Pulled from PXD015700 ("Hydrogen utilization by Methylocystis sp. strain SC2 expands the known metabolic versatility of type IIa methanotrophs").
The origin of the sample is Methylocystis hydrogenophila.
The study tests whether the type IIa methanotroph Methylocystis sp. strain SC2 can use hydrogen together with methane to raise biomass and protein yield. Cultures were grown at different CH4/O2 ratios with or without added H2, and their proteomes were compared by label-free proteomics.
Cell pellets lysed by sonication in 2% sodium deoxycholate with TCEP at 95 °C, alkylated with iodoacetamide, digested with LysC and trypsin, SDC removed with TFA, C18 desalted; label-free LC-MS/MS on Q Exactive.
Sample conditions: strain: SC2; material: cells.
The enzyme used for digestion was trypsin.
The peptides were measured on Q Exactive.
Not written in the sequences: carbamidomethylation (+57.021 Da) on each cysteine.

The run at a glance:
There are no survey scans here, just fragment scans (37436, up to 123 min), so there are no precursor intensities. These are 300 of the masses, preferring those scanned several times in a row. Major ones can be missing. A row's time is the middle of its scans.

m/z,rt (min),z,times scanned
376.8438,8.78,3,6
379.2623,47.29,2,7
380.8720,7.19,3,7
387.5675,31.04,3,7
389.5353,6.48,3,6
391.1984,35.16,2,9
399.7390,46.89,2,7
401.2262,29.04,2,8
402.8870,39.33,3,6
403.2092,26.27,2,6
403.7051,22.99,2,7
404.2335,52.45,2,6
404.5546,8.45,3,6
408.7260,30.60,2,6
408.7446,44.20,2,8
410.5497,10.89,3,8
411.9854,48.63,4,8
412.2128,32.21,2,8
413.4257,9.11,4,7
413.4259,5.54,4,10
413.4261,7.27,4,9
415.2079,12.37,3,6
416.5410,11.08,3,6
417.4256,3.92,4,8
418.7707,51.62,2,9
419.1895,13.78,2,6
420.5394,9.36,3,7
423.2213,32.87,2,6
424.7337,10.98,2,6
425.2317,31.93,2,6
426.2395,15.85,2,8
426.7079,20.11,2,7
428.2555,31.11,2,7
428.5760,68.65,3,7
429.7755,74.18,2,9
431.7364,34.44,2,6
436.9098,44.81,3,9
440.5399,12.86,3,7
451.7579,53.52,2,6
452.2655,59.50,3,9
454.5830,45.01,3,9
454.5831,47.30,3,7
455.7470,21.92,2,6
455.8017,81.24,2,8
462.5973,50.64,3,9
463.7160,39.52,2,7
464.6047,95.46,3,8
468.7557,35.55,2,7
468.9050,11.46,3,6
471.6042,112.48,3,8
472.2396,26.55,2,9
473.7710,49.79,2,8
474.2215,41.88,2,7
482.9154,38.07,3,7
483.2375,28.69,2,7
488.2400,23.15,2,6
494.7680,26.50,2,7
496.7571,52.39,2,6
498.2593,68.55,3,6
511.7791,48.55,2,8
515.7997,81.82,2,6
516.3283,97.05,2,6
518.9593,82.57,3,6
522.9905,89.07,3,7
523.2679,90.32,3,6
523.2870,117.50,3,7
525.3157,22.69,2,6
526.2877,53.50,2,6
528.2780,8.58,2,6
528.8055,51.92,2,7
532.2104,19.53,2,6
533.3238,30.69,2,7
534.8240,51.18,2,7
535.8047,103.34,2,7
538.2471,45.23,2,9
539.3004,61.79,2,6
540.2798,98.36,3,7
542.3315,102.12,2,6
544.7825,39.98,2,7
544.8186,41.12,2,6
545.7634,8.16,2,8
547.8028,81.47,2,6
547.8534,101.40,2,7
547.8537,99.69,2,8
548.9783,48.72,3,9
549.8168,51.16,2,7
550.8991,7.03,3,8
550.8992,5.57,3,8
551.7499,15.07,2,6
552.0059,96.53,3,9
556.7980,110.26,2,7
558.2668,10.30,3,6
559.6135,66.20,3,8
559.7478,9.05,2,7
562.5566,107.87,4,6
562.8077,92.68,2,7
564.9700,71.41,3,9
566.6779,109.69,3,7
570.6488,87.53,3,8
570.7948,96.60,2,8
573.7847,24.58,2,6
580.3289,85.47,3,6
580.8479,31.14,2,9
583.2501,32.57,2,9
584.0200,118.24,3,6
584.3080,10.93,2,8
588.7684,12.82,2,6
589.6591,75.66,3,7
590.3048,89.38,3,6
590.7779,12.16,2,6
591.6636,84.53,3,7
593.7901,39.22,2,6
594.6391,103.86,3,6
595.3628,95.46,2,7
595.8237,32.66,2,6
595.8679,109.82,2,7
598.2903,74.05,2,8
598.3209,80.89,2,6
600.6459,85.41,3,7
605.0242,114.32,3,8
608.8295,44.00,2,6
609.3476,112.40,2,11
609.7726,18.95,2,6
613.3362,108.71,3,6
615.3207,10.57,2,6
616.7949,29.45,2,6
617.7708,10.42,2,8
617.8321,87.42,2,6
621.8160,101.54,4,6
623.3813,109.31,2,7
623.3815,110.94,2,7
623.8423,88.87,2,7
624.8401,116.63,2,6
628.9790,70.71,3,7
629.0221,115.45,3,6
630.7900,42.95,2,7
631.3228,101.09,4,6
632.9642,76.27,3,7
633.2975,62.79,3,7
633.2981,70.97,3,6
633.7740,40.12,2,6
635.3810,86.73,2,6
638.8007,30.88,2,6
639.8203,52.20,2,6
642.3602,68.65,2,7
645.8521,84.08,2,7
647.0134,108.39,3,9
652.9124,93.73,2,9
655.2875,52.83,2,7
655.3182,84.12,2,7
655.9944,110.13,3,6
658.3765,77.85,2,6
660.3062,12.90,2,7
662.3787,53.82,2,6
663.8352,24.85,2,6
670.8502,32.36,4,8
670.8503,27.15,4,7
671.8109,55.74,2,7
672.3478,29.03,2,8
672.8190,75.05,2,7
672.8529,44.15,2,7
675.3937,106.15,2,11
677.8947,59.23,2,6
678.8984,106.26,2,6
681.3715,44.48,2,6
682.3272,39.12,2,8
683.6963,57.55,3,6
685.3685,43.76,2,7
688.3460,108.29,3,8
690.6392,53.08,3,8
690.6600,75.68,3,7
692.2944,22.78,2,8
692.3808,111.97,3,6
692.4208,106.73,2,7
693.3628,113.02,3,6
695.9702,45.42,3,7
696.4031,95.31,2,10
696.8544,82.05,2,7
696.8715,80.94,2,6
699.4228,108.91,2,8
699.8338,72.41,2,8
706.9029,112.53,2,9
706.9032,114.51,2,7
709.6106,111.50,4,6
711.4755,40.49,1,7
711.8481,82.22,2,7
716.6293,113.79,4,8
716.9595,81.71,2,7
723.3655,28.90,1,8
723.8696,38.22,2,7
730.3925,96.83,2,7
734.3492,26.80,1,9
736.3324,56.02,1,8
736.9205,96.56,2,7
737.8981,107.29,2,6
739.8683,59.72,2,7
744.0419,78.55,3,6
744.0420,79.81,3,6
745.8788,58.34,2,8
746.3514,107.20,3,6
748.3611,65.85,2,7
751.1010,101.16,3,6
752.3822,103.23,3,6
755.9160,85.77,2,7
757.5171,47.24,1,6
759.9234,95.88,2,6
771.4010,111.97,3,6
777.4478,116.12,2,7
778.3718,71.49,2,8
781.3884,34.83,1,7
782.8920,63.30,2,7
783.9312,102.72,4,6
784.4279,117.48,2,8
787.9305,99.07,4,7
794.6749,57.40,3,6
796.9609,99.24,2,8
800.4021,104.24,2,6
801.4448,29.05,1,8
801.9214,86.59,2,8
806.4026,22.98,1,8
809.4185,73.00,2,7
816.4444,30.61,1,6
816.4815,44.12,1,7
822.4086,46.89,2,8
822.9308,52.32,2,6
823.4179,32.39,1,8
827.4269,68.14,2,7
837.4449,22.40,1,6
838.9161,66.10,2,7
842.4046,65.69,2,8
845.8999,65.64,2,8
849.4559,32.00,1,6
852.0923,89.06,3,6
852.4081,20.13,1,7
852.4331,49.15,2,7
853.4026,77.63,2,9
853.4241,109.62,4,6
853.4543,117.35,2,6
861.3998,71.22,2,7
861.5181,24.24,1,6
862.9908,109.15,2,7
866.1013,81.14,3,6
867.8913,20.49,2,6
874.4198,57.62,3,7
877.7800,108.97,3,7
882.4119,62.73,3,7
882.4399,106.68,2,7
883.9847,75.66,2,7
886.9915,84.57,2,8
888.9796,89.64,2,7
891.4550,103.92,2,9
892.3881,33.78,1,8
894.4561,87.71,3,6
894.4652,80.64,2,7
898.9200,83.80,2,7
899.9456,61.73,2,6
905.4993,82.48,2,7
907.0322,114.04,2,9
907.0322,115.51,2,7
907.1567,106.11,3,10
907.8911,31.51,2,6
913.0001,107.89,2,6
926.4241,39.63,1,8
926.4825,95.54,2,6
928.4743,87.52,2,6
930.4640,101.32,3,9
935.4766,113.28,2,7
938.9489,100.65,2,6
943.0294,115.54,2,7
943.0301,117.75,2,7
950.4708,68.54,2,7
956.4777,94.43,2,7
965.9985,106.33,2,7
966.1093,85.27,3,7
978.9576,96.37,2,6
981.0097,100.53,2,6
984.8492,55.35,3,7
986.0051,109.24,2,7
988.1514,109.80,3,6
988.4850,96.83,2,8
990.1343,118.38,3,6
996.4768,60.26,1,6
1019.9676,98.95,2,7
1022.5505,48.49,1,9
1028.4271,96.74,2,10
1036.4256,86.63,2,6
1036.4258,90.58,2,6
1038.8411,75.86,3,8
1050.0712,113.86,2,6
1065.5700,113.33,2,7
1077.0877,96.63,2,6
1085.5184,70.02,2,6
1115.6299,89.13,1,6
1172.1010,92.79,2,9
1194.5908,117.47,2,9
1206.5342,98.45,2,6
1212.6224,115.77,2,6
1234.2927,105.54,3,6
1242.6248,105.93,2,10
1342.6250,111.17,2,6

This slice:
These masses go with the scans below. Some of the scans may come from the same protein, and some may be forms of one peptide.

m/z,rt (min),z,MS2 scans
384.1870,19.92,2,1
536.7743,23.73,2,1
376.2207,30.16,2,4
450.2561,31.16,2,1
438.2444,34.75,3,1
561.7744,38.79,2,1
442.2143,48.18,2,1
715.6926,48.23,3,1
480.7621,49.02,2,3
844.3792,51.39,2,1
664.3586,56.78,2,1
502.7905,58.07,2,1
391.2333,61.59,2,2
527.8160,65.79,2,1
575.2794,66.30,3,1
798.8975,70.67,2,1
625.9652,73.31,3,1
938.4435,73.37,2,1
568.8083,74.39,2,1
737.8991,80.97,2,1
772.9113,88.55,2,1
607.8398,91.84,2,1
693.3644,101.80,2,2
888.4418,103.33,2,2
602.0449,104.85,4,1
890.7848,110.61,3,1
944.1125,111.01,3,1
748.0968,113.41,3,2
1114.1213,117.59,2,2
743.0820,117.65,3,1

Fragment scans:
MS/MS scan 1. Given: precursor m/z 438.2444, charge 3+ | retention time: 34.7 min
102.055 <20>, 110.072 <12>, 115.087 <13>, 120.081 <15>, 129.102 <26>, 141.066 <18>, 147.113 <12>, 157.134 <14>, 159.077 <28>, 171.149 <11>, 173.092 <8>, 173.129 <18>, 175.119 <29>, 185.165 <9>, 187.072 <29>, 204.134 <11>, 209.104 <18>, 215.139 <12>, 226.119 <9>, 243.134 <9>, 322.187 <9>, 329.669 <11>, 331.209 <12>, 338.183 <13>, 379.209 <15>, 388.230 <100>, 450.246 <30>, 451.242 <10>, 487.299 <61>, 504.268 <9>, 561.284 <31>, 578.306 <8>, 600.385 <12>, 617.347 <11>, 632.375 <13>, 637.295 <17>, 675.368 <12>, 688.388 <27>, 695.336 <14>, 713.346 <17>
Proposed sequence: EKPTGEALVGGVR
Probability correct: 90%
Protein: Alanine racemase (alr, A0ABX6EG82, Methylocystis rosea)
Explained peaks:
a1 102.06
y1 175.12
y3 331.21
y4 388.23
y5 487.30
y6 600.39
b7-H2O 695.34
b7 713.35

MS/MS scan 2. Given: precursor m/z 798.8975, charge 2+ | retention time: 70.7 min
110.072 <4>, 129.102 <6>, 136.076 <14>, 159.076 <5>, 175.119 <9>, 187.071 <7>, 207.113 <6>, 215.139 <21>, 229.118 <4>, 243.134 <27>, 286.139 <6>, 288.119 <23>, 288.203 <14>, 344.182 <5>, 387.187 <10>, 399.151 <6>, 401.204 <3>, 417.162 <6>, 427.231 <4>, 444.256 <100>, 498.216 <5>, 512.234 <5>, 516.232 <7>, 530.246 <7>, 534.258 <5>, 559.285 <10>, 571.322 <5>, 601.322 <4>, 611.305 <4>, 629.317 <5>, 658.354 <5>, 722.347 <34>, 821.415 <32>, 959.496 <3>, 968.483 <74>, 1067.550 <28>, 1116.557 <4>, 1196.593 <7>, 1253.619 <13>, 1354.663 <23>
Proposed sequence: IETGEVFVYDPATR
Probability correct: 99%
Protein: Carbonic anhydrase (F7D13_03315, A0ABX6EET7, Methylocystis rosea)
Explained peaks:
Imm-Y 136.08
internal TG 159.08
y1 175.12
internal GE 187.07
a2 215.14
internal EV 229.12
b2 243.13
internal GEV 286.14
internal ETG 288.12
b3 344.18
internal TGEV 387.19
b4 401.20
internal ETGE 417.16
y4-NH3 427.23
y4 444.26
b5-H2O 512.23
b5 530.25
y5 559.29
a6 601.32
b6-H2O 611.31
b6 629.32
y6 722.35
y7 821.42
y8 968.48
y9 1067.55
y10 1196.59
y11 1253.62
y12 1354.66

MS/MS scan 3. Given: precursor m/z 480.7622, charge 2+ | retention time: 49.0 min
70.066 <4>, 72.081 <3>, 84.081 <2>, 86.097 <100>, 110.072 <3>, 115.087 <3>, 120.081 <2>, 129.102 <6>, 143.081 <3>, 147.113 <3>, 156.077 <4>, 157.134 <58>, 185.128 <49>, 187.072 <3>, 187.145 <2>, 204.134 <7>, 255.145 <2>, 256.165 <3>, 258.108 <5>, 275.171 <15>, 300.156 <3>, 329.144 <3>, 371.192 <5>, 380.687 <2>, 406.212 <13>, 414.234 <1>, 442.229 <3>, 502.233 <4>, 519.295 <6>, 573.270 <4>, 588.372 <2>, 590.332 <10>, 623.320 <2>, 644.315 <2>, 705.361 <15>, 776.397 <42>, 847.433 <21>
Proposed sequence: AALMDAIQK
Probability correct: 65%
Lower-ranked matches: AALDMAIQK, 15%
Protein: Acid stress chaperone HdeB (LMG27198_36410, A0A9W6GX49, Methylocystis echinoides), if the peptide is right
Explained peaks (top candidate):
Imm-K-NH3 84.08
Imm-L/I 86.10
a2 115.09
y1-H2O 129.10
b2 143.08
y1 147.11
b3 256.17
y2 275.17
internal DAI 300.16
b5 502.23
b6 573.27
y6 705.36

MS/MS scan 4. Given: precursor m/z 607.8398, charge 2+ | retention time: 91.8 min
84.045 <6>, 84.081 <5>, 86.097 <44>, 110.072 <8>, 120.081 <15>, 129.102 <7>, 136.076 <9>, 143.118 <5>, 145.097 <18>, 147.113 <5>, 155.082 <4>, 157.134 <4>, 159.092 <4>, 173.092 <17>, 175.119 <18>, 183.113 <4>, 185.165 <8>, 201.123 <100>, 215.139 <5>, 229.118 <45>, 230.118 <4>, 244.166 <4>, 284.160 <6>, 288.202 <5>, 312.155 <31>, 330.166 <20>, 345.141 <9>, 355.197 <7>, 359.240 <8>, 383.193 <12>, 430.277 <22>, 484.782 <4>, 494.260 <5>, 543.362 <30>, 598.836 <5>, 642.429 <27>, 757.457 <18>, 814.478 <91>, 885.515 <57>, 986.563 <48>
Proposed sequence: DLTAGDVIAALR
Probability correct: 99%
Protein: Efflux pump membrane transporter (F7D13_01670, A0ABX6ED44, Methylocystis rosea)
Explained peaks:
Imm-L/I 86.10
internal TA-CO 145.10
internal TA-H2O 155.08
internal TA 173.09
y1 175.12
a2 201.12
internal LT 215.14
b2 229.12
y2 288.20
b3-H2O 312.16
b3 330.17
internal TAGD 345.14
y3 359.24
b4-H2O 383.19
y4 430.28
y10-H2O²⁺ 484.78
y5 543.36
precursor-H2O²⁺ 598.84
y6 642.43
y7 757.46
y8 814.48
y9 885.52
y10 986.56

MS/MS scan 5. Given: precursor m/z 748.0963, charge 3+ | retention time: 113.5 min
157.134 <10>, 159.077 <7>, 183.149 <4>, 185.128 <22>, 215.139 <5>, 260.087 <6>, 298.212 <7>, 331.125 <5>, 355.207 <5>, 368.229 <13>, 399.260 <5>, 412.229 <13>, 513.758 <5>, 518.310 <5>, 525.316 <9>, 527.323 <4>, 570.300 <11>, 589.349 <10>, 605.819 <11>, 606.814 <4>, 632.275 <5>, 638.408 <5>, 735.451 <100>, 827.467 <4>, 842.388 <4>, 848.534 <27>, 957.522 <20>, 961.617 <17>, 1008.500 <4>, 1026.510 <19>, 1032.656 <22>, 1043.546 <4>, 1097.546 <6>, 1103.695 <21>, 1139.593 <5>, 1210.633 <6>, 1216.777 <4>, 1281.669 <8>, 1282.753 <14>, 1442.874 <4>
Proposed sequence: LALTGAESGPELAALLPLIGHAK
Probability correct: 99%
Protein: a variant or close relative of Glutamate--tRNA ligase (gltX, A0ABX6EJR6, Methylocystis rosea)
Explained peaks:
a2 157.13
internal TG 159.08
b2 185.13
internal LT 215.14
b3 298.21
y3 355.21
y7²⁺ 368.23
b4 399.26
y4 412.23
internal PLIGH 518.31
y5 525.32
b6 527.32
internal PLIGHA 589.35
y7 735.45
y8 848.53
y9 961.62
b11-H2O 1008.50
b11 1026.51
y10 1032.66
y11 1103.70
b12 1139.59
b13 1210.63
y12 1216.78
b14 1281.67
y14 1442.87

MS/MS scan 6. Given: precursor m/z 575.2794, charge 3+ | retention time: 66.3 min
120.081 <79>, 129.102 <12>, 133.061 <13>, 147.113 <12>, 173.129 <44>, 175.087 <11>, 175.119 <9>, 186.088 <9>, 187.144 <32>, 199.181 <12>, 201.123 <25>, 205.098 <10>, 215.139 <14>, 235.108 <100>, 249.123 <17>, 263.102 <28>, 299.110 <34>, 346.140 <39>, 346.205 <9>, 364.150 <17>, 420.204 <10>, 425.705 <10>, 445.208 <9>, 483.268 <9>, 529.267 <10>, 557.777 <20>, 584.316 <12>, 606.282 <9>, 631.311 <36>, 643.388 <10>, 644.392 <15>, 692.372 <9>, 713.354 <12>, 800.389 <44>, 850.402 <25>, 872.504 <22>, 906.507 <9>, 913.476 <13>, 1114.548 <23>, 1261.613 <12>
Proposed sequence: DFTVFGGSLSETHAQK
Probability correct: 99%
Protein: Acyl-CoA carboxylase subunit beta (F7D13_14025, A0ABX6EM98, Methylocystis rosea)
Explained peaks:
Imm-F 120.08
y1-H2O 129.10
y1 147.11
internal TV-CO 173.13
internal TV 201.12
internal FG 205.10
a2 235.11
internal FT 249.12
b2 263.10
b3-H2O 346.14
y3 346.21
b3 364.15
b4-H2O 445.21
y4 483.27
y10²⁺ 529.27
y11²⁺ 557.78
y5 584.32
y12²⁺ 631.31
y6 713.35
y7 800.39
y8 913.48
y11 1114.55
y12 1261.61

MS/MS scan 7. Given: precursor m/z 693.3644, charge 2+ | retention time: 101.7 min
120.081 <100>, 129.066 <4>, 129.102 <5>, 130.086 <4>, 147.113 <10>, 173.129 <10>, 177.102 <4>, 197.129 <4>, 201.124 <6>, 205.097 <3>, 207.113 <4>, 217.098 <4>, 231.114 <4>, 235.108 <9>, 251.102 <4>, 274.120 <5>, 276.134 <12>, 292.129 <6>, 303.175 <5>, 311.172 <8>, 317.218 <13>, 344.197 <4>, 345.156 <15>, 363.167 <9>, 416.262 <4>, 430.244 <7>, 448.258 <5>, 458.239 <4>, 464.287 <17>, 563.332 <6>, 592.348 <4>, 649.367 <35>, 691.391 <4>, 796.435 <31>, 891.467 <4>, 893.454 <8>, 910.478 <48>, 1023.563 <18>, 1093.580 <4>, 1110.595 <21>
Proposed sequence: AGFSLNFGQFGLK
Probability correct: 99%
Protein: Large ribosomal subunit protein uL16 (rplP, A0A3G8M7B5, Methylocystis rosea)
Explained peaks:
Imm-F 120.08
b2 129.07
y1-H2O 129.10
y1-NH3 130.09
y1 147.11
internal SL-CO 173.13
internal GF-CO 177.10
internal SL 201.12
internal GF 205.10
internal FS-CO 207.11
internal FS-H2O 217.10
internal FS 235.11
internal GFS-H2O 274.12
b3 276.13
internal GFS 292.13
y3 317.22
b4-H2O 345.16
b4 363.17
b5-H2O 458.24
y4 464.29
y5 592.35
y6 649.37
y7 796.44
y8-NH3 893.45
y8 910.48
y9 1023.56
y10 1110.60

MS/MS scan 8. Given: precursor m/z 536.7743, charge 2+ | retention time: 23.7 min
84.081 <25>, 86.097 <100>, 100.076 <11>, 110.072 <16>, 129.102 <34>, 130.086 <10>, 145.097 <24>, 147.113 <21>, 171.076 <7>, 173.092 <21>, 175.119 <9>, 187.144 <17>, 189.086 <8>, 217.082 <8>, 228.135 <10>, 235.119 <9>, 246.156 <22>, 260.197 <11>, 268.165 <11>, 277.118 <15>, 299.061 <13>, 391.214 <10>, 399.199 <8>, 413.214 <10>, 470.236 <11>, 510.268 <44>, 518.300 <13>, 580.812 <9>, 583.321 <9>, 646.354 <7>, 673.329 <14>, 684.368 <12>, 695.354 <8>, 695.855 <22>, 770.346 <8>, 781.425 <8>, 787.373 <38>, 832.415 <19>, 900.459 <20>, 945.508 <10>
Proposed sequence: ATINYPHEK
Probability correct: 99%
Protein: NADH-quinone oxidoreductase subunit I (nuoI, A0A3G8M242, Methylocystis rosea)
Explained peaks:
Imm-K-NH3 84.08
Imm-L/I 86.10
Imm-H 110.07
y1-H2O 129.10
y1-NH3 130.09
a2 145.10
y1 147.11
b2 173.09
internal PH 235.12
b3-H2O 268.17
b7²⁺ 399.20
y3 413.21
y4 510.27
y5 673.33
y6-NH3 770.35
y6 787.37
y7 900.46
Likely also present: INHGMSDAPTLAHDK [z=3] - b2 228.14, y4 470.24, y5 583.32, y6 684.37, y7 781.43

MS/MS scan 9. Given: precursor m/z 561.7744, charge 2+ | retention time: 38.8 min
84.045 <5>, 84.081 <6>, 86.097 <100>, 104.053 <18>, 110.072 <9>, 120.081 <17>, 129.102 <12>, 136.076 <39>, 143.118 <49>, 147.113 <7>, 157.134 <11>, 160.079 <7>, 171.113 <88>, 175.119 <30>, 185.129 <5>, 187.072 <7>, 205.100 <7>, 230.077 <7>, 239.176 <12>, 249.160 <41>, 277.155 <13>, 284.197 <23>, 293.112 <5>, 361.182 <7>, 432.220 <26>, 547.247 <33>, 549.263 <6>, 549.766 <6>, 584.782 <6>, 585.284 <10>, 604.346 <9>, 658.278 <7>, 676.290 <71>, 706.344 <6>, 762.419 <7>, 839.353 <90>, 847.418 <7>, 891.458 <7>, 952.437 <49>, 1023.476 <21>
Proposed sequence: VALYEDAADR
Probability correct: 99%
Protein: Glutamate--tRNA ligase (gltX, A0ABX6EJR6, Methylocystis rosea)
Explained peaks:
Imm-E-H2O 84.05
Imm-L/I 86.10
Imm-Y 136.08
a2 143.12
internal AL-CO 157.13
b2 171.11
y1 175.12
internal AL 185.13
internal DA 187.07
internal LY-CO 249.16
internal LY 277.16
b3 284.20
internal YE 293.11
y3 361.18
y4 432.22
y5 547.25
y6-H2O 658.28
y6 676.29
y7 839.35
y8 952.44
y9 1023.48

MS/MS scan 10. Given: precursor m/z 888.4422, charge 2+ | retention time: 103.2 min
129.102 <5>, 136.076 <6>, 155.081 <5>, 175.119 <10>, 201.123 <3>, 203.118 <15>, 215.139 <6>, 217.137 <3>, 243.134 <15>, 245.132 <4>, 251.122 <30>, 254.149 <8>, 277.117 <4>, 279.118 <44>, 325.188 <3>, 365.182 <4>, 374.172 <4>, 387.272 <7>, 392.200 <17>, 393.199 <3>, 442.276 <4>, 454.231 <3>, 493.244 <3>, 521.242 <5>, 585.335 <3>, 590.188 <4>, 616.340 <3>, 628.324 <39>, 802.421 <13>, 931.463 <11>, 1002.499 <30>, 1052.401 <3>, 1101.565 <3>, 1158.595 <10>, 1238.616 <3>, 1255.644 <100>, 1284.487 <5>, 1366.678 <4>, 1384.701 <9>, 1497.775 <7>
Proposed sequence: FMLEPGVAEWNDLVR
Probability correct: 99%
Protein: Glutamate--tRNA ligase (gltX, A0ABX6EJR6, Methylocystis rosea)
Explained peaks:
internal PG 155.08
y1 175.12
internal LE-CO 215.14
internal ML-CO 217.14
internal LE 243.13
internal ML 245.13
a2 251.12
internal PGV 254.15
b2 279.12
internal PGVA 325.19
internal MLE 374.17
y3 387.27
b3 392.20
internal PGVAE 454.23
y8-NH3²⁺ 493.24
b4 521.24
y5 616.34
y11²⁺ 628.32
y6 802.42
y7 931.46
y8 1002.50
y9 1101.57
y10 1158.60
y11-NH3 1238.62
y11 1255.64
y12-H2O 1366.68
y13 1497.78

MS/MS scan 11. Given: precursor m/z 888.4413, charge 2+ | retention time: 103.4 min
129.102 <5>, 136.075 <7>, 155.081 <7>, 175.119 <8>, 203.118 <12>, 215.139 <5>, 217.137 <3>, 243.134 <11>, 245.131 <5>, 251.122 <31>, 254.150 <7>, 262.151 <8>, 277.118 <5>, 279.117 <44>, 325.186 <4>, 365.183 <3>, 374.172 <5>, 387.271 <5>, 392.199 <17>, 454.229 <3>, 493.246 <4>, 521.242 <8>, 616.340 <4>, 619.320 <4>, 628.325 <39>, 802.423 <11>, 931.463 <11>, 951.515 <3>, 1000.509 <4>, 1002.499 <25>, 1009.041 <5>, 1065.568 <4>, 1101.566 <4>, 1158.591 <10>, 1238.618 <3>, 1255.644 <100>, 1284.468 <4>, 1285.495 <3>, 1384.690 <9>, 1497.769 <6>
Same precursor as scan 10 and at about the same time. The peaks in common include that scan's y6, y7, y8, y9, y10, y11, y11²⁺ and y13.
Proposed sequence: FMLEPGVAEWNDLVR
Probability correct: 99%
Protein: Glutamate--tRNA ligase (gltX, A0ABX6EJR6, Methylocystis rosea)
Explained peaks:
internal PG 155.08
y1 175.12
internal LE-CO 215.14
internal ML-CO 217.14
internal LE 243.13
internal ML 245.13
a2 251.12
internal PGV 254.15
b2 279.12
internal PGVA 325.19
internal MLE 374.17
y3 387.27
b3 392.20
internal PGVAE 454.23
a4 493.25
b4 521.24
y5 616.34
y11-H2O²⁺ 619.32
y11²⁺ 628.33
y6 802.42
y7 931.46
y8 1002.50
y9 1101.57
y10 1158.59
y11-NH3 1238.62
y11 1255.64
y12 1384.69
y13 1497.77

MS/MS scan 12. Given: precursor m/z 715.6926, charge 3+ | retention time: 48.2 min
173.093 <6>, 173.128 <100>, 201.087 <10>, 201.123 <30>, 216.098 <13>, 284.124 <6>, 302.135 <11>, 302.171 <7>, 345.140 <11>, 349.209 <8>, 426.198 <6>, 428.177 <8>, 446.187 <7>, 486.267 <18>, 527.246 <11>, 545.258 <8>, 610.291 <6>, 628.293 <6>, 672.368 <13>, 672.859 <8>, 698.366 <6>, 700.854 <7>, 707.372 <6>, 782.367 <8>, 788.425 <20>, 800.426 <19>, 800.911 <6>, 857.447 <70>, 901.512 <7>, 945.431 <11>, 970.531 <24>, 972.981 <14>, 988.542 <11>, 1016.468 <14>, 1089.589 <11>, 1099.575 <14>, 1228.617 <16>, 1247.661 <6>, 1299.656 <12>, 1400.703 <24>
Proposed sequence: TVTNETVTAEELGGASVHTTK
Probability correct: 99%
Protein: Acyl-CoA carboxylase subunit beta (F7D13_14025, A0ABX6EM98, Methylocystis rosea)
Explained peaks:
internal TA 173.09
a2 173.13
internal AE 201.09
b2 201.12
internal TN 216.10
internal TAE-H2O 284.12
internal TAE 302.14
b3 302.17
internal TNE 345.14
y3 349.21
internal TNET 446.19
y4 486.27
b5-H2O 527.25
b5 545.26
b6-H2O 628.29
y6 672.37
y14²⁺ 700.85
y8 800.43
y16²⁺ 800.91
y9 857.45
y10 970.53
y19²⁺ 972.98
y11 1099.58
y12 1228.62
y13 1299.66
y14 1400.70

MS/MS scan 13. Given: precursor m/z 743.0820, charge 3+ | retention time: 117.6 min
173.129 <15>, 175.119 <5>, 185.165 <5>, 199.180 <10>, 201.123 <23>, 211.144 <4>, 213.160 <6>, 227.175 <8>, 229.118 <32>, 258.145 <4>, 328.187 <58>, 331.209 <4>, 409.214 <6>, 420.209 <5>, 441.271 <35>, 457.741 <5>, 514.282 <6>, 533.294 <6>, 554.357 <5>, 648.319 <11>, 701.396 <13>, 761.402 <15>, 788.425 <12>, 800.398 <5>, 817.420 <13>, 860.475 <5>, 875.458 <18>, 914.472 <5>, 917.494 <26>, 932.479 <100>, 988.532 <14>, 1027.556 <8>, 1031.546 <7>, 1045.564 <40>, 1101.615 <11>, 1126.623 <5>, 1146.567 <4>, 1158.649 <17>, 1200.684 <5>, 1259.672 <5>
Proposed sequence: TVGFVANQPLVLAGVLDIDASK
Probability correct: 99%
Protein: Acyl-CoA carboxylase subunit beta (F7D13_14025, A0ABX6EM98, Methylocystis rosea)
Explained peaks:
a2 173.13
b2 201.12
b3 258.15
y4 420.21
y5 533.29
y6 648.32
y7 761.40
b8-NH3 800.40
b8 817.42
y8 860.48
b9 914.47
y9 917.49
y10 988.53
b10 1027.56
y11 1101.62
b11 1126.62
y12 1200.68
Likely also present: DIVLIGSSGAELGVR [z=2] - y1 175.12, b2 229.12, b3 328.19, y3 331.21, b4 441.27, b5 554.36, y7 701.40, y8 788.43, y9 875.46, y10 932.48, y11 1045.56, y12 1158.65

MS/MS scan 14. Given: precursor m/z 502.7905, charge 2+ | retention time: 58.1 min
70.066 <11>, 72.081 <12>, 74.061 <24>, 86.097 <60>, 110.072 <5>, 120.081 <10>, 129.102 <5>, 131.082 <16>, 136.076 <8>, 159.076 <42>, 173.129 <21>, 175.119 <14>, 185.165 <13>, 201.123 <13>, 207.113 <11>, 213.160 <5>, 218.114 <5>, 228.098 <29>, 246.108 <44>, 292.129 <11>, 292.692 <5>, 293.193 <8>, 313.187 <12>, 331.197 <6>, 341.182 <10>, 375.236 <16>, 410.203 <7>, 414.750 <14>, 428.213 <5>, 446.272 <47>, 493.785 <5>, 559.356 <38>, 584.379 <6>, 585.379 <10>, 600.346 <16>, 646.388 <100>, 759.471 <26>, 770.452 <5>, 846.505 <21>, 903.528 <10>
Proposed sequence: TGSLSIASLR
Probability correct: 99%
Protein: Glutamate--tRNA ligase (gltX, A0ABX6EJR6, Methylocystis rosea)
Explained peaks:
a1 74.06
Imm-L/I 86.10
a2 131.08
b2 159.08
internal SL-CO 173.13
y1 175.12
internal SL 201.12
a3 218.11
b3-H2O 228.10
b3 246.11
b4-H2O 341.18
y3 375.24
y8-H2O²⁺ 414.75
b5-H2O 428.21
y4 446.27
precursor-H2O²⁺ 493.79
y5 559.36
y6 646.39
y7 759.47
y8 846.51
y9 903.53

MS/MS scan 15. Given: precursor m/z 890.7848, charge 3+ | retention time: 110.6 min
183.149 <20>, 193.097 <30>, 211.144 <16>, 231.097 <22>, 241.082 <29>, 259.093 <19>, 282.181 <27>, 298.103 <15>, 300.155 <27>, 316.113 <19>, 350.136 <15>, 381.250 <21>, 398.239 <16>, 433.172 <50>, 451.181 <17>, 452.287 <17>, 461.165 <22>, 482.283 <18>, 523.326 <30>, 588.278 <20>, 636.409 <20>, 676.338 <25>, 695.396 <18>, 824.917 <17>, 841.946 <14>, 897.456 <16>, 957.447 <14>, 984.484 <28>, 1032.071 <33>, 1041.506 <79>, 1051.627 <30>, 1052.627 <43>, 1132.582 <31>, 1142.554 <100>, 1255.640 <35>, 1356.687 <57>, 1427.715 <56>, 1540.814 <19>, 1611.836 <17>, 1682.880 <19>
Proposed sequence: EEGYEPLAVAALATLTGSSDNVHAVR
Probability correct: 99%
Protein: Glutamate--tRNA ligase (gltX, A0ABX6EJR6, Methylocystis rosea)
Explained peaks:
internal PL-CO 183.15
internal PL 211.14
a2 231.10
b2-H2O 241.08
b2 259.09
internal PLA 282.18
b3-H2O 298.10
b3 316.11
internal EGY 350.14
internal PLAV 381.25
internal PLAVA 452.29
b4-H2O 461.17
y4 482.28
internal PLAVAA 523.33
y6 695.40
y17²⁺ 841.95
y8 897.46
y9 984.48
y21²⁺ 1032.07
y10 1041.51
y11 1142.55
y12 1255.64
y13 1356.69
y14 1427.72
y15 1540.81
y16 1611.84
y17 1682.88

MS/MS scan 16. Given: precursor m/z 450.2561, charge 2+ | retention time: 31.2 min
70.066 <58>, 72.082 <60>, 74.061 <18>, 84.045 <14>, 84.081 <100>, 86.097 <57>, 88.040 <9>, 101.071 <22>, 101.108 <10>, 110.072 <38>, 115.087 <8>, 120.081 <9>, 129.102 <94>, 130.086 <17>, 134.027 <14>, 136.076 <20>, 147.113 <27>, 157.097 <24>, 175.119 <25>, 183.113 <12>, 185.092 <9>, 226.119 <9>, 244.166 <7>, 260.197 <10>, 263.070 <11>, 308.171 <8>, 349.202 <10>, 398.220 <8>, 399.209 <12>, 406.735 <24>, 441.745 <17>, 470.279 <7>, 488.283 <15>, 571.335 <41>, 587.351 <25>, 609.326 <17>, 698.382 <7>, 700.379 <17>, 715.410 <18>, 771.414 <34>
Proposed sequence: KAEPLWR
Probability correct: 99%
Protein: Glutamate--tRNA ligase (gltX, A0ABX6EJR6, Methylocystis rosea)
Explained peaks:
Imm-P 70.07
Imm-E-H2O 84.05
Imm-K-NH3 84.08
Imm-L/I 86.10
a1 101.11
y1 175.12
b2-NH3 183.11
precursor-NH3²⁺ 441.75
y4 571.34
y5 700.38
y6 771.41

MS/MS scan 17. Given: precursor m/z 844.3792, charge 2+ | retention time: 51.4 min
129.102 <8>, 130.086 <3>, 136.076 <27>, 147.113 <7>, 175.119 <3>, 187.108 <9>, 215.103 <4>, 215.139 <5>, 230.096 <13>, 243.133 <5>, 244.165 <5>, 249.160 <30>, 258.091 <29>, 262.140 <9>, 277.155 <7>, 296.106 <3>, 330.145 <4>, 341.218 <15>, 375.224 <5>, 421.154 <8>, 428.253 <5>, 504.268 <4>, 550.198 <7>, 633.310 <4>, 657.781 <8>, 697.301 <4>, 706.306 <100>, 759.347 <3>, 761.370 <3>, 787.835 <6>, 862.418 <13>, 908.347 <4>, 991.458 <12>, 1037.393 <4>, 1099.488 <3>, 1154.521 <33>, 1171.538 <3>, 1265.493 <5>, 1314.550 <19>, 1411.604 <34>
Proposed sequence: LYPCYETQEELDK
Probability correct: 99%
Protein: Glutamate--tRNA ligase (gltX, A0ABX6EJR6, Methylocystis rosea)
Explained peaks:
y1-H2O 129.10
y1-NH3 130.09
Imm-Y 136.08
y1 147.11
internal EL-CO 215.14
internal PC-CO 230.10
internal EL 243.13
a2 249.16
internal PC 258.09
y2 262.14
b2 277.16
y3 375.22
internal YPC 421.15
y4 504.27
internal PCYE 550.20
y5 633.31
y10²⁺ 657.78
b5 697.30
y11²⁺ 706.31
y6 761.37
y12²⁺ 787.84
y7 862.42
y8 991.46
y9 1154.52
y10 1314.55
y11 1411.60

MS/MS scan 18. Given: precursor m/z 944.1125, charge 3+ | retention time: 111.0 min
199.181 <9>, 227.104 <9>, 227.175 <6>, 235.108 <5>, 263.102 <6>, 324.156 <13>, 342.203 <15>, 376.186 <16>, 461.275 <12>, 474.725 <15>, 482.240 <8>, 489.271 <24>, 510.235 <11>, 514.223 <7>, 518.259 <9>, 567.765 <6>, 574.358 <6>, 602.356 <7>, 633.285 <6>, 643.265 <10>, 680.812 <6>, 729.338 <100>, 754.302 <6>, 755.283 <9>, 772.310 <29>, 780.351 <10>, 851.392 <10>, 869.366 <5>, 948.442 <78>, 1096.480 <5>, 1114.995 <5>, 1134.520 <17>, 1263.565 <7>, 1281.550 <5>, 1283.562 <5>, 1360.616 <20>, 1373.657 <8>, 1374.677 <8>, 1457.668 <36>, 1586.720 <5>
Proposed sequence: LIDFLPSSNQEEPPEWPAFDEVDR
Probability correct: 99%
Protein: Acyl-CoA carboxylase subunit beta (F7D13_14025, A0ABX6EM98, Methylocystis rosea)
Explained peaks:
a2 199.18
internal EP 227.10
b2 227.18
internal DF-CO 235.11
internal DF 263.10
internal EPP 324.16
b3 342.20
internal IDF 376.19
a4 461.28
y8²⁺ 474.73
b4 489.27
internal PPEW 510.24
internal PSSNQ 514.22
y4 518.26
y9²⁺ 567.77
a5 574.36
b5 602.36
y5 633.29
internal PSSNQE 643.27
y11²⁺ 680.81
y12²⁺ 729.34
y6 780.35
y7 851.39
y8 948.44
y19²⁺ 1115.00
y9 1134.52
y10 1263.57
y11 1360.62
b12 1373.66
y12 1457.67
y13 1586.72

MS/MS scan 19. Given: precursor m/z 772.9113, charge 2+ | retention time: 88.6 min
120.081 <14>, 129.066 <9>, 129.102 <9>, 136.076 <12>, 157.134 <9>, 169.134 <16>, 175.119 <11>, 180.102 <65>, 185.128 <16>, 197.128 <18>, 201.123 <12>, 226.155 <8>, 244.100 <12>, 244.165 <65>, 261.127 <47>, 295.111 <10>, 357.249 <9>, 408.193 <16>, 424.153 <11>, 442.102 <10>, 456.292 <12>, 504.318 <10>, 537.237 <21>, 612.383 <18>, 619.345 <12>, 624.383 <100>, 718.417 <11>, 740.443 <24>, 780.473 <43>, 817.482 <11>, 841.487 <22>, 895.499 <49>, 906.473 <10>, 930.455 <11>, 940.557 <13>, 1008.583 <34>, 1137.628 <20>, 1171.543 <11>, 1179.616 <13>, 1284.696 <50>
Proposed sequence: IM(ox)FEIDGVPAPIAR
Probability correct: 99%
Protein: Large ribosomal subunit protein uL16 (rplP, A0A3G8M7B5, Methylocystis rosea)
Explained peaks:
Imm-F 120.08
internal IA-CO 157.13
y1 175.12
internal IA 185.13
b2-CH4SO 197.13
b2 261.13
internal M(ox)F 295.11
b3 408.19
internal M(ox)FE 424.15
y4 456.29
b4 537.24
y6 624.38
y8 780.47
y9 895.50
y10 1008.58
y11 1137.63
y12 1284.70

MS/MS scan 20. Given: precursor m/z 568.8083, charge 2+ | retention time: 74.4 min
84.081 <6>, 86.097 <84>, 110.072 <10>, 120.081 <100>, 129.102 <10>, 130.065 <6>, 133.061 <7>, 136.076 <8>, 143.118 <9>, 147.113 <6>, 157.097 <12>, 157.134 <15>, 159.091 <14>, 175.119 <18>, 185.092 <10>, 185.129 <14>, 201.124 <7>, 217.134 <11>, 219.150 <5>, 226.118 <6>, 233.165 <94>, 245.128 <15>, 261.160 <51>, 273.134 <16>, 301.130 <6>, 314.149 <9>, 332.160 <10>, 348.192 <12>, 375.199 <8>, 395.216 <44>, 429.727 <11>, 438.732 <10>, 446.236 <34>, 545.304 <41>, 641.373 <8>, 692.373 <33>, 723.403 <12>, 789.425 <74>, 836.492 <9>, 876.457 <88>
Proposed sequence: FLSPFVAAER
Probability correct: 99%
Protein: Acyl-CoA carboxylase subunit beta (F7D13_14025, A0ABX6EM98, Methylocystis rosea)
Explained peaks:
Imm-L/I 86.10
Imm-F 120.08
internal SP-CO 157.10
y1 175.12
internal SP 185.09
internal LS 201.12
internal PF-CO 217.13
a2 233.17
internal PF 245.13
b2 261.16
internal SPF-H2O 314.15
internal SPF 332.16
b3 348.19
y3 375.20
y7²⁺ 395.22
y8-H2O²⁺ 429.73
y8²⁺ 438.73
y4 446.24
y5 545.30
y6 692.37
y7 789.43
y8 876.46

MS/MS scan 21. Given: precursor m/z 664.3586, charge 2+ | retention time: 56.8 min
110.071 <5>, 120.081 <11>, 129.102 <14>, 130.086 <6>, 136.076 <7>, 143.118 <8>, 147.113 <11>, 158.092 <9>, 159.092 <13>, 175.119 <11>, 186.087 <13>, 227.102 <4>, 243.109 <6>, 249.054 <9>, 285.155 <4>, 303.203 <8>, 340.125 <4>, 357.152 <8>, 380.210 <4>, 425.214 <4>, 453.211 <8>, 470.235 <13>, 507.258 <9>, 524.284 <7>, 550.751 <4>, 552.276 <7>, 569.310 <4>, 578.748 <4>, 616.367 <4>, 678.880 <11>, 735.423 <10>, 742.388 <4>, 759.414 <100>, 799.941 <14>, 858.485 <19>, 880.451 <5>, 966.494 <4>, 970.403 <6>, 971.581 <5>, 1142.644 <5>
Proposed sequence: NAGNLVPPYGAVR
Probability correct: 99%
Protein: Carbonic anhydrase (F7D13_03315, A0ABX6EET7, Methylocystis rosea)
Explained peaks:
Imm-Y 136.08
a2 158.09
y1 175.12
b2 186.09
b3 243.11
internal GNL 285.16
b4-NH3 340.13
b4 357.15
y7²⁺ 380.21
b5-NH3 453.21
b5 470.24
b6-NH3 552.28
b6 569.31
y7-NH3 742.39
y7 759.41
y8 858.49

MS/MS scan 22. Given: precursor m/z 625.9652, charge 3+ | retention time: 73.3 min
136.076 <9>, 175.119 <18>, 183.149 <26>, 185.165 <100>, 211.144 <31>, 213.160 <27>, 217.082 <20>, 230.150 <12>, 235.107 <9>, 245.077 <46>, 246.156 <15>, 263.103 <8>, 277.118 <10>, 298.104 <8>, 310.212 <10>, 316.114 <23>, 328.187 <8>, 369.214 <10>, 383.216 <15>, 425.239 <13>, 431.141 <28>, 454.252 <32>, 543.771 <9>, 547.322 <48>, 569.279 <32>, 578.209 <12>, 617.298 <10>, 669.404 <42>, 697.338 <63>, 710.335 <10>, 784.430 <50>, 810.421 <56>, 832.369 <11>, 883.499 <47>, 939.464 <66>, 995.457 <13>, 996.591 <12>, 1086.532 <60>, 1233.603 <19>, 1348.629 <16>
Proposed sequence: IVDEADFFEIQDAHAR
Probability correct: 99%
Protein: Acyl-CoA carboxylase subunit beta (F7D13_14025, A0ABX6EM98, Methylocystis rosea)
Explained peaks:
y1 175.12
a2 185.17
b2 213.16
internal DE-CO 217.08
internal DF-CO 235.11
internal DE 245.08
y2 246.16
internal DF 263.10
internal FE 277.12
internal DEA-H2O 298.10
internal DEA 316.11
b3 328.19
y3 383.22
internal DEAD 431.14
y4 454.25
y9²⁺ 543.77
y5 569.28
y10²⁺ 617.30
y6 697.34
y12²⁺ 710.34
y7 810.42
y14²⁺ 832.37
y8 939.46
y9 1086.53
y10 1233.60
y11 1348.63

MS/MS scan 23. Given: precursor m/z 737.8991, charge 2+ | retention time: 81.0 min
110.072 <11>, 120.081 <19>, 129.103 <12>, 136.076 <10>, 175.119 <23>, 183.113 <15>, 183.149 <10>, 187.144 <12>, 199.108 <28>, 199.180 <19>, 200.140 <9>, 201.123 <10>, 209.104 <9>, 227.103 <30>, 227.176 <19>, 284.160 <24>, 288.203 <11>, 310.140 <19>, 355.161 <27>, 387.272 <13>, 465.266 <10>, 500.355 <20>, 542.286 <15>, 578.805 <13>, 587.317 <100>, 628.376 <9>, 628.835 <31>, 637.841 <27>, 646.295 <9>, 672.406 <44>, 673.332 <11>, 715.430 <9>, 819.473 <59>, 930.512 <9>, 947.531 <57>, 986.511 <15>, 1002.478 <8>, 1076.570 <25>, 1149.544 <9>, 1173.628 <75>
Proposed sequence: LSTPEQFGDIVIR
Probability correct: 99%
Protein: Efflux pump membrane transporter (F7D13_01670, A0ABX6ED44, Methylocystis rosea)
Explained peaks:
Imm-F 120.08
y1 175.12
b2-H2O 183.11
internal TP 199.11
b2 201.12
internal PE 227.10
b3-H2O 284.16
y2 288.20
internal PEQ 355.16
y3 387.27
y8-H2O²⁺ 465.27
y4 500.36
y10-NH3²⁺ 578.81
y10²⁺ 587.32
y11-H2O²⁺ 628.84
y11²⁺ 637.84
y6 672.41
y7 819.47
y8-NH3 930.51
y8 947.53
y9 1076.57
y10 1173.63

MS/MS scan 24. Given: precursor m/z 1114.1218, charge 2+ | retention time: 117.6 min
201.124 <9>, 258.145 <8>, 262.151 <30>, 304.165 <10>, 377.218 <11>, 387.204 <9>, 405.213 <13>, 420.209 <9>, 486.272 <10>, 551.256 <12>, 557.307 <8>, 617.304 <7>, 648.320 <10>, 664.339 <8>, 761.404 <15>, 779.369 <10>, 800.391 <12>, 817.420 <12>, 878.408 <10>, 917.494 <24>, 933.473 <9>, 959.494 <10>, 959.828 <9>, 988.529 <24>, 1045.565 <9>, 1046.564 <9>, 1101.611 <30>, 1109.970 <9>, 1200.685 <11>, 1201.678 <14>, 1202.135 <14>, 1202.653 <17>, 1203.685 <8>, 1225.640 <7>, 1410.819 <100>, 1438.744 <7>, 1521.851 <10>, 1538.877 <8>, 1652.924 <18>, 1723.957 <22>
Same neutral mass as scan 13, at another charge and at about the same time. Recurring here: that scan's b8, y4, y6, y7, y9, y10, y11 and y12.
Proposed sequence: TVGFVANQPLVLAGVLDIDASK
Probability correct: 99%
Protein: Acyl-CoA carboxylase subunit beta (F7D13_14025, A0ABX6EM98, Methylocystis rosea)
Explained peaks:
b2 201.12
b3 258.15
internal VGF 304.17
a4 377.22
b4-H2O 387.20
b4 405.21
y4 420.21
b5-H2O 486.27
b6-H2O 557.31
y6 648.32
y7 761.40
b8-NH3 800.39
b8 817.42
y9 917.49
y10 988.53
y11 1101.61
y12 1200.69
y12 M+1 1201.68
y14 1410.82
y15-NH3 1521.85
y15 1538.88
y16 1652.92
y17 1723.96

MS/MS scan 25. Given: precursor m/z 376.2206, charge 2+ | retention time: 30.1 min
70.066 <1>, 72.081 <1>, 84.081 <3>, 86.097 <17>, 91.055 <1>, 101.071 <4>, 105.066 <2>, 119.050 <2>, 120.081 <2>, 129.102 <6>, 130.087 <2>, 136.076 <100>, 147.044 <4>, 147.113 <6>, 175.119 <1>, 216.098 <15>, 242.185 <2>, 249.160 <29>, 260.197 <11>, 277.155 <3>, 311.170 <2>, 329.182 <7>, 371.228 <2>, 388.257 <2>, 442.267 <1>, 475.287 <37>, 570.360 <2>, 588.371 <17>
Proposed sequence: not identified

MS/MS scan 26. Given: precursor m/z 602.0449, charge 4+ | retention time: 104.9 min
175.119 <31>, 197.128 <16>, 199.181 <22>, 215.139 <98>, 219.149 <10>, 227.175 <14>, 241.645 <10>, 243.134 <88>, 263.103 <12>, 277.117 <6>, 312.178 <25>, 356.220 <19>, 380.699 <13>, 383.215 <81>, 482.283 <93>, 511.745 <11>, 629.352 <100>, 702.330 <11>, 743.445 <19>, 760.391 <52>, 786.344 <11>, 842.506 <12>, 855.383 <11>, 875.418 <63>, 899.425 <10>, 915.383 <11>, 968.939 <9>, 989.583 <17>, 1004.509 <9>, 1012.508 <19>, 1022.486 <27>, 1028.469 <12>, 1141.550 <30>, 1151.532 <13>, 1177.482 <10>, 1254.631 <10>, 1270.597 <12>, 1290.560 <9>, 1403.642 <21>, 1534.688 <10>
Proposed sequence: IELLLDHGSFEEFDMFVAHR
Probability correct: 99%
Protein: Acyl-CoA carboxylase subunit beta (F7D13_14025, A0ABX6EM98, Methylocystis rosea)
Explained peaks:
y1 175.12
internal LL-CO 199.18
a2 215.14
internal LL 227.18
y4²⁺ 241.65
b2 243.13
internal FD 263.10
internal FE 277.12
y2 312.18
b3 356.22
y6²⁺ 380.70
y3 383.22
y4 482.28
y8²⁺ 511.75
y5 629.35
y6 760.39
y13²⁺ 786.34
y7 875.42
y16²⁺ 968.94
y8 1022.49
y9 1151.53
b11 1254.63

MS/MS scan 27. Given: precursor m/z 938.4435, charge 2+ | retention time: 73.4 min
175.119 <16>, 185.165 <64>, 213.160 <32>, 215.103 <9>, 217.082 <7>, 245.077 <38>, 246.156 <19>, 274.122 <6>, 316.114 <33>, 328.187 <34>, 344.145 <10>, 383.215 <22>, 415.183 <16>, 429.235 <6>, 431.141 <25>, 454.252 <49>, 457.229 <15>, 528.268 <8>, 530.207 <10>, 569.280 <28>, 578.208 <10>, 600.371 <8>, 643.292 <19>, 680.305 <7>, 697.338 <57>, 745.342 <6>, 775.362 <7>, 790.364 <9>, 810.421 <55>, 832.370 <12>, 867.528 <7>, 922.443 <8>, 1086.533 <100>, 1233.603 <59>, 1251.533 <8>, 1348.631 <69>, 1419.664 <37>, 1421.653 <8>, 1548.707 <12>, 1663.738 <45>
The same neutral mass as scan 22, in a different charge state and at about the same time. The peaks in common include that scan's y4, y5, y6, y7, y9, y10, y11 and y14²⁺.
Proposed sequence: IVDEADFFEIQDAHAR
Probability correct: 99%
Protein: Acyl-CoA carboxylase subunit beta (F7D13_14025, A0ABX6EM98, Methylocystis rosea)
Explained peaks:
y1 175.12
a2 185.17
b2 213.16
internal VD 215.10
internal DE-CO 217.08
internal DE 245.08
y2 246.16
internal DEA 316.11
b3 328.19
internal VDE 344.15
y3 383.22
internal VDEA 415.18
a4 429.24
internal DEAD 431.14
y4 454.25
b4 457.23
b5 528.27
y5 569.28
b6 643.29
y6-NH3 680.31
y6 697.34
b7 790.36
y7 810.42
y14²⁺ 832.37
y8-NH3 922.44
y9 1086.53
y10 1233.60
y11 1348.63
y12 1419.66
y13 1548.71
y14 1663.74

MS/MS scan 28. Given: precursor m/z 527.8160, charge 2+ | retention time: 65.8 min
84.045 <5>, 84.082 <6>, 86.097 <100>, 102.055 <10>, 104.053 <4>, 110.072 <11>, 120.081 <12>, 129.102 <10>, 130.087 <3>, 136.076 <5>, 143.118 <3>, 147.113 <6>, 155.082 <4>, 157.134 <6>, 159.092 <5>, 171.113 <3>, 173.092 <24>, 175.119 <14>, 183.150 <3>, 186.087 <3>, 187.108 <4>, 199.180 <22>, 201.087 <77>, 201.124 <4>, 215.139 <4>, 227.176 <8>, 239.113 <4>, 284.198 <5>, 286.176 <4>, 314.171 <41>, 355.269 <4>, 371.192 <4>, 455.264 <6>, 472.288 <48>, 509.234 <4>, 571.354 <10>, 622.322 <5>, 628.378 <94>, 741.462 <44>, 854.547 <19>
Proposed sequence: AELIGVPISR
Probability correct: 99%
Protein: Efflux pump membrane transporter (F7D13_01670, A0ABX6ED44, Methylocystis rosea)
Explained peaks:
Imm-E-H2O 84.05
Imm-L/I 86.10
Imm-E 102.06
internal IG-CO 143.12
internal IG 171.11
a2 173.09
y1 175.12
internal LI-CO 199.18
b2 201.09
internal IS 201.12
internal LI 227.18
internal LIG 284.20
a3 286.18
b3 314.17
y4-NH3 455.26
y4 472.29
y5 571.35
y6 628.38
y7 741.46
y8 854.55

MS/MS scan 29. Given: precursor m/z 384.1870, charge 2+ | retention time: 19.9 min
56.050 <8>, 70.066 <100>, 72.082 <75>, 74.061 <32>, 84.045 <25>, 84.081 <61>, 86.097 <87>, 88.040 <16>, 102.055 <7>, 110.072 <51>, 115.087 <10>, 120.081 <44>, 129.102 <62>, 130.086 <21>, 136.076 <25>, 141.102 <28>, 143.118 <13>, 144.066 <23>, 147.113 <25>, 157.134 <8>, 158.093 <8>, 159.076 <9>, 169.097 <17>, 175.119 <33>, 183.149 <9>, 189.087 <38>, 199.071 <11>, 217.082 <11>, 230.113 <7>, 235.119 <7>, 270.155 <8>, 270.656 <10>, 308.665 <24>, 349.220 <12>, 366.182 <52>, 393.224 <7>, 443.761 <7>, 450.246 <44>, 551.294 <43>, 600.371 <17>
Proposed sequence: DTTGAFR
Probability correct: 75%
Protein: Efflux pump membrane transporter (F7D13_01670, A0ABX6ED44, Methylocystis rosea), if the peptide is right
Explained peaks:
Imm-T 74.06
a1 88.04
Imm-F 120.08
y1-NH3 158.09
y1 175.12
a2 189.09
b2-H2O 199.07
b2 217.08
internal TGA 230.11
y3 393.22
y4 450.25
y5 551.29

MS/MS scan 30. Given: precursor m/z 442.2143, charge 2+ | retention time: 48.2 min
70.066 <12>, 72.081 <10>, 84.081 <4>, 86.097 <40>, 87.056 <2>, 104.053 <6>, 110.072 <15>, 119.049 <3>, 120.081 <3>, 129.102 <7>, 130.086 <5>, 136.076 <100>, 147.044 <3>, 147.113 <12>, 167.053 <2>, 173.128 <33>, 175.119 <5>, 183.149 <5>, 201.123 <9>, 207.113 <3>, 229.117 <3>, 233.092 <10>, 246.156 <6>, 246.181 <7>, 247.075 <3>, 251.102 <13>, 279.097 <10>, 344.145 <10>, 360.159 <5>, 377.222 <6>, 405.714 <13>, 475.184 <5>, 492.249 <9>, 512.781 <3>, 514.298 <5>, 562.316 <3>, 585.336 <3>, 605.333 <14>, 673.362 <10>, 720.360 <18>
Proposed sequence: YDIDMVK
Probability correct: 99%
Protein: NADH-quinone oxidoreductase subunit I (nuoI, A0A3G8M242, Methylocystis rosea)
Explained peaks:
Imm-V 72.08
Imm-K-NH3 84.08
Imm-L/I 86.10
Imm-M 104.05
y1-H2O 129.10
y1-NH3 130.09
Imm-Y 136.08
y1 147.11
internal DI-CO 201.12
internal DI 229.12
y2 246.18
internal DM 247.08
a2 251.10
b2 279.10
internal DID 344.15
internal IDM 360.16
y3 377.22
internal DIDM 475.18
y4 492.25
y5 605.33
y6 720.36

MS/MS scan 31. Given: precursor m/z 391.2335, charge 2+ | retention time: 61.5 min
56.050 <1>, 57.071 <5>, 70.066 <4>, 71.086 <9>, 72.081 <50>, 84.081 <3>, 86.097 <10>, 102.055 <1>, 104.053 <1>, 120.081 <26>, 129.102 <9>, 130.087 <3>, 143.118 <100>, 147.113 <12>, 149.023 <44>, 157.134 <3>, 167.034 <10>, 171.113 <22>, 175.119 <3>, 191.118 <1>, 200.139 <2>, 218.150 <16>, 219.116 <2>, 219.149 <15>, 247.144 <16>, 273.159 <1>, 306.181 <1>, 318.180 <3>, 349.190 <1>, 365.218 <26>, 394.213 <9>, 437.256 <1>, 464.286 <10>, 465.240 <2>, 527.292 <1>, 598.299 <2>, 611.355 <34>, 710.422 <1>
Proposed sequence: AVFVFAK
Probability correct: 95%
Protein: Acyl-CoA carboxylase subunit beta (F7D13_14025, A0ABX6EM98, Methylocystis rosea)
Explained peaks:
Imm-V 72.08
Imm-K-NH3 84.08
Imm-F 120.08
y1-H2O 129.10
y1-NH3 130.09
a2 143.12
y1 147.11
b2 171.11
y2-H2O 200.14
y2 218.15
internal VF-CO 219.15
internal VF 247.14
y5²⁺ 306.18
b3 318.18
y3 365.22
internal FVF 394.21
y4 464.29
y5 611.36
y6 710.42

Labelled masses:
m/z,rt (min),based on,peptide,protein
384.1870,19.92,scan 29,DTTGAFR (uncertain),"Efflux pump membrane transporter (A0ABX6ED44), if the peptide is right"
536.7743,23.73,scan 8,ATINYPHEK,nuoI
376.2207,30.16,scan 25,not assigned,-
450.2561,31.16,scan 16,KAEPLWR,gltX
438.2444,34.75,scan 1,EKPTGEALVGGVR,alr
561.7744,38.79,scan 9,VALYEDAADR,gltX
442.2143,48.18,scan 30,YDIDMVK,nuoI
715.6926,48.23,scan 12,TVTNETVTAEELGGASVHTTK,Acyl-CoA carboxylase subunit beta (A0ABX6EM98)
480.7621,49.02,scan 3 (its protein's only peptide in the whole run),AALMDAIQK (uncertain),"Acid stress chaperone HdeB (A0A9W6GX49), if the peptide is right (rests on one peptide)"
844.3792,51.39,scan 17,LYPCYETQEELDK,gltX
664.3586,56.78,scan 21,NAGNLVPPYGAVR,Carbonic anhydrase (A0ABX6EET7)
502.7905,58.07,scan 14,TGSLSIASLR,gltX
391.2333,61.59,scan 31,AVFVFAK,Acyl-CoA carboxylase subunit beta (A0ABX6EM98)
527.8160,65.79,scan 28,AELIGVPISR,Efflux pump membrane transporter (A0ABX6ED44)
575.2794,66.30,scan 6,DFTVFGGSLSETHAQK,Acyl-CoA carboxylase subunit beta (A0ABX6EM98)
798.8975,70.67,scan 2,IETGEVFVYDPATR,Carbonic anhydrase (A0ABX6EET7)
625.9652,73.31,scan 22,IVDEADFFEIQDAHAR,Acyl-CoA carboxylase subunit beta (A0ABX6EM98)
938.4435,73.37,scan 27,IVDEADFFEIQDAHAR,Acyl-CoA carboxylase subunit beta (A0ABX6EM98)
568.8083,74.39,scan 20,FLSPFVAAER,Acyl-CoA carboxylase subunit beta (A0ABX6EM98)
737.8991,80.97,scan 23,LSTPEQFGDIVIR,Efflux pump membrane transporter (A0ABX6ED44)
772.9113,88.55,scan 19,IM(ox)FEIDGVPAPIAR,rplP
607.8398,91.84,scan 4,DLTAGDVIAALR,Efflux pump membrane transporter (A0ABX6ED44)
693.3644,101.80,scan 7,AGFSLNFGQFGLK,rplP
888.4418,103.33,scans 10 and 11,FMLEPGVAEWNDLVR,gltX
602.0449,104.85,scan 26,IELLLDHGSFEEFDMFVAHR,Acyl-CoA carboxylase subunit beta (A0ABX6EM98)
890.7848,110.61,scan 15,EEGYEPLAVAALATLTGSSDNVHAVR,gltX
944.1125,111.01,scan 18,LIDFLPSSNQEEPPEWPAFDEVDR,Acyl-CoA carboxylase subunit beta (A0ABX6EM98)
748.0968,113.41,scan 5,LALTGAESGPELAALLPLIGHAK,a variant or close relative of gltX
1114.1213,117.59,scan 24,TVGFVANQPLVLAGVLDIDASK,Acyl-CoA carboxylase subunit beta (A0ABX6EM98)
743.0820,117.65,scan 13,TVGFVANQPLVLAGVLDIDASK,Acyl-CoA carboxylase subunit beta (A0ABX6EM98)

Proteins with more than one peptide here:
- Scans 2 and 21: 2 peptides of Carbonic anhydrase (F7D13_03315, A0ABX6EET7, Methylocystis rosea). These scans cover residues 62-74 and 185-198 of its 222 residues.
- Scans 4, 23 and 28: 3 peptides of Efflux pump membrane transporter (F7D13_01670, A0ABX6ED44, Methylocystis rosea). These scans cover residues 200-211, 243-255 and 745-754 of its 1093 residues. Scan 29 may belong here too.
- Scans 5, 9, 10, 11, 14, 15, 16 and 17: 7 peptides of Glutamate--tRNA ligase (gltX, A0ABX6EJR6, Methylocystis rosea) or of its close relatives.
- Scans 6, 12, 13, 18, 20, 22, 24, 26, 27 and 31: 8 peptides of Acyl-CoA carboxylase subunit beta (F7D13_14025, A0ABX6EM98, Methylocystis rosea). These scans cover residues 39-58, 86-108, 201-221, 242-265, 291-306, 319-340 and 462-471 of its 511 residues.
- Scans 7 and 19: 2 peptides of Large ribosomal subunit protein uL16 (rplP, A0A3G8M7B5, Methylocystis rosea). These scans cover residues 23-35 and 102-115 of its 137 residues.
- Scans 8 and 30: 2 peptides of NADH-quinone oxidoreductase subunit I (nuoI, A0A3G8M242, Methylocystis rosea). These scans cover residues 31-39 and 95-101 of its 162 residues.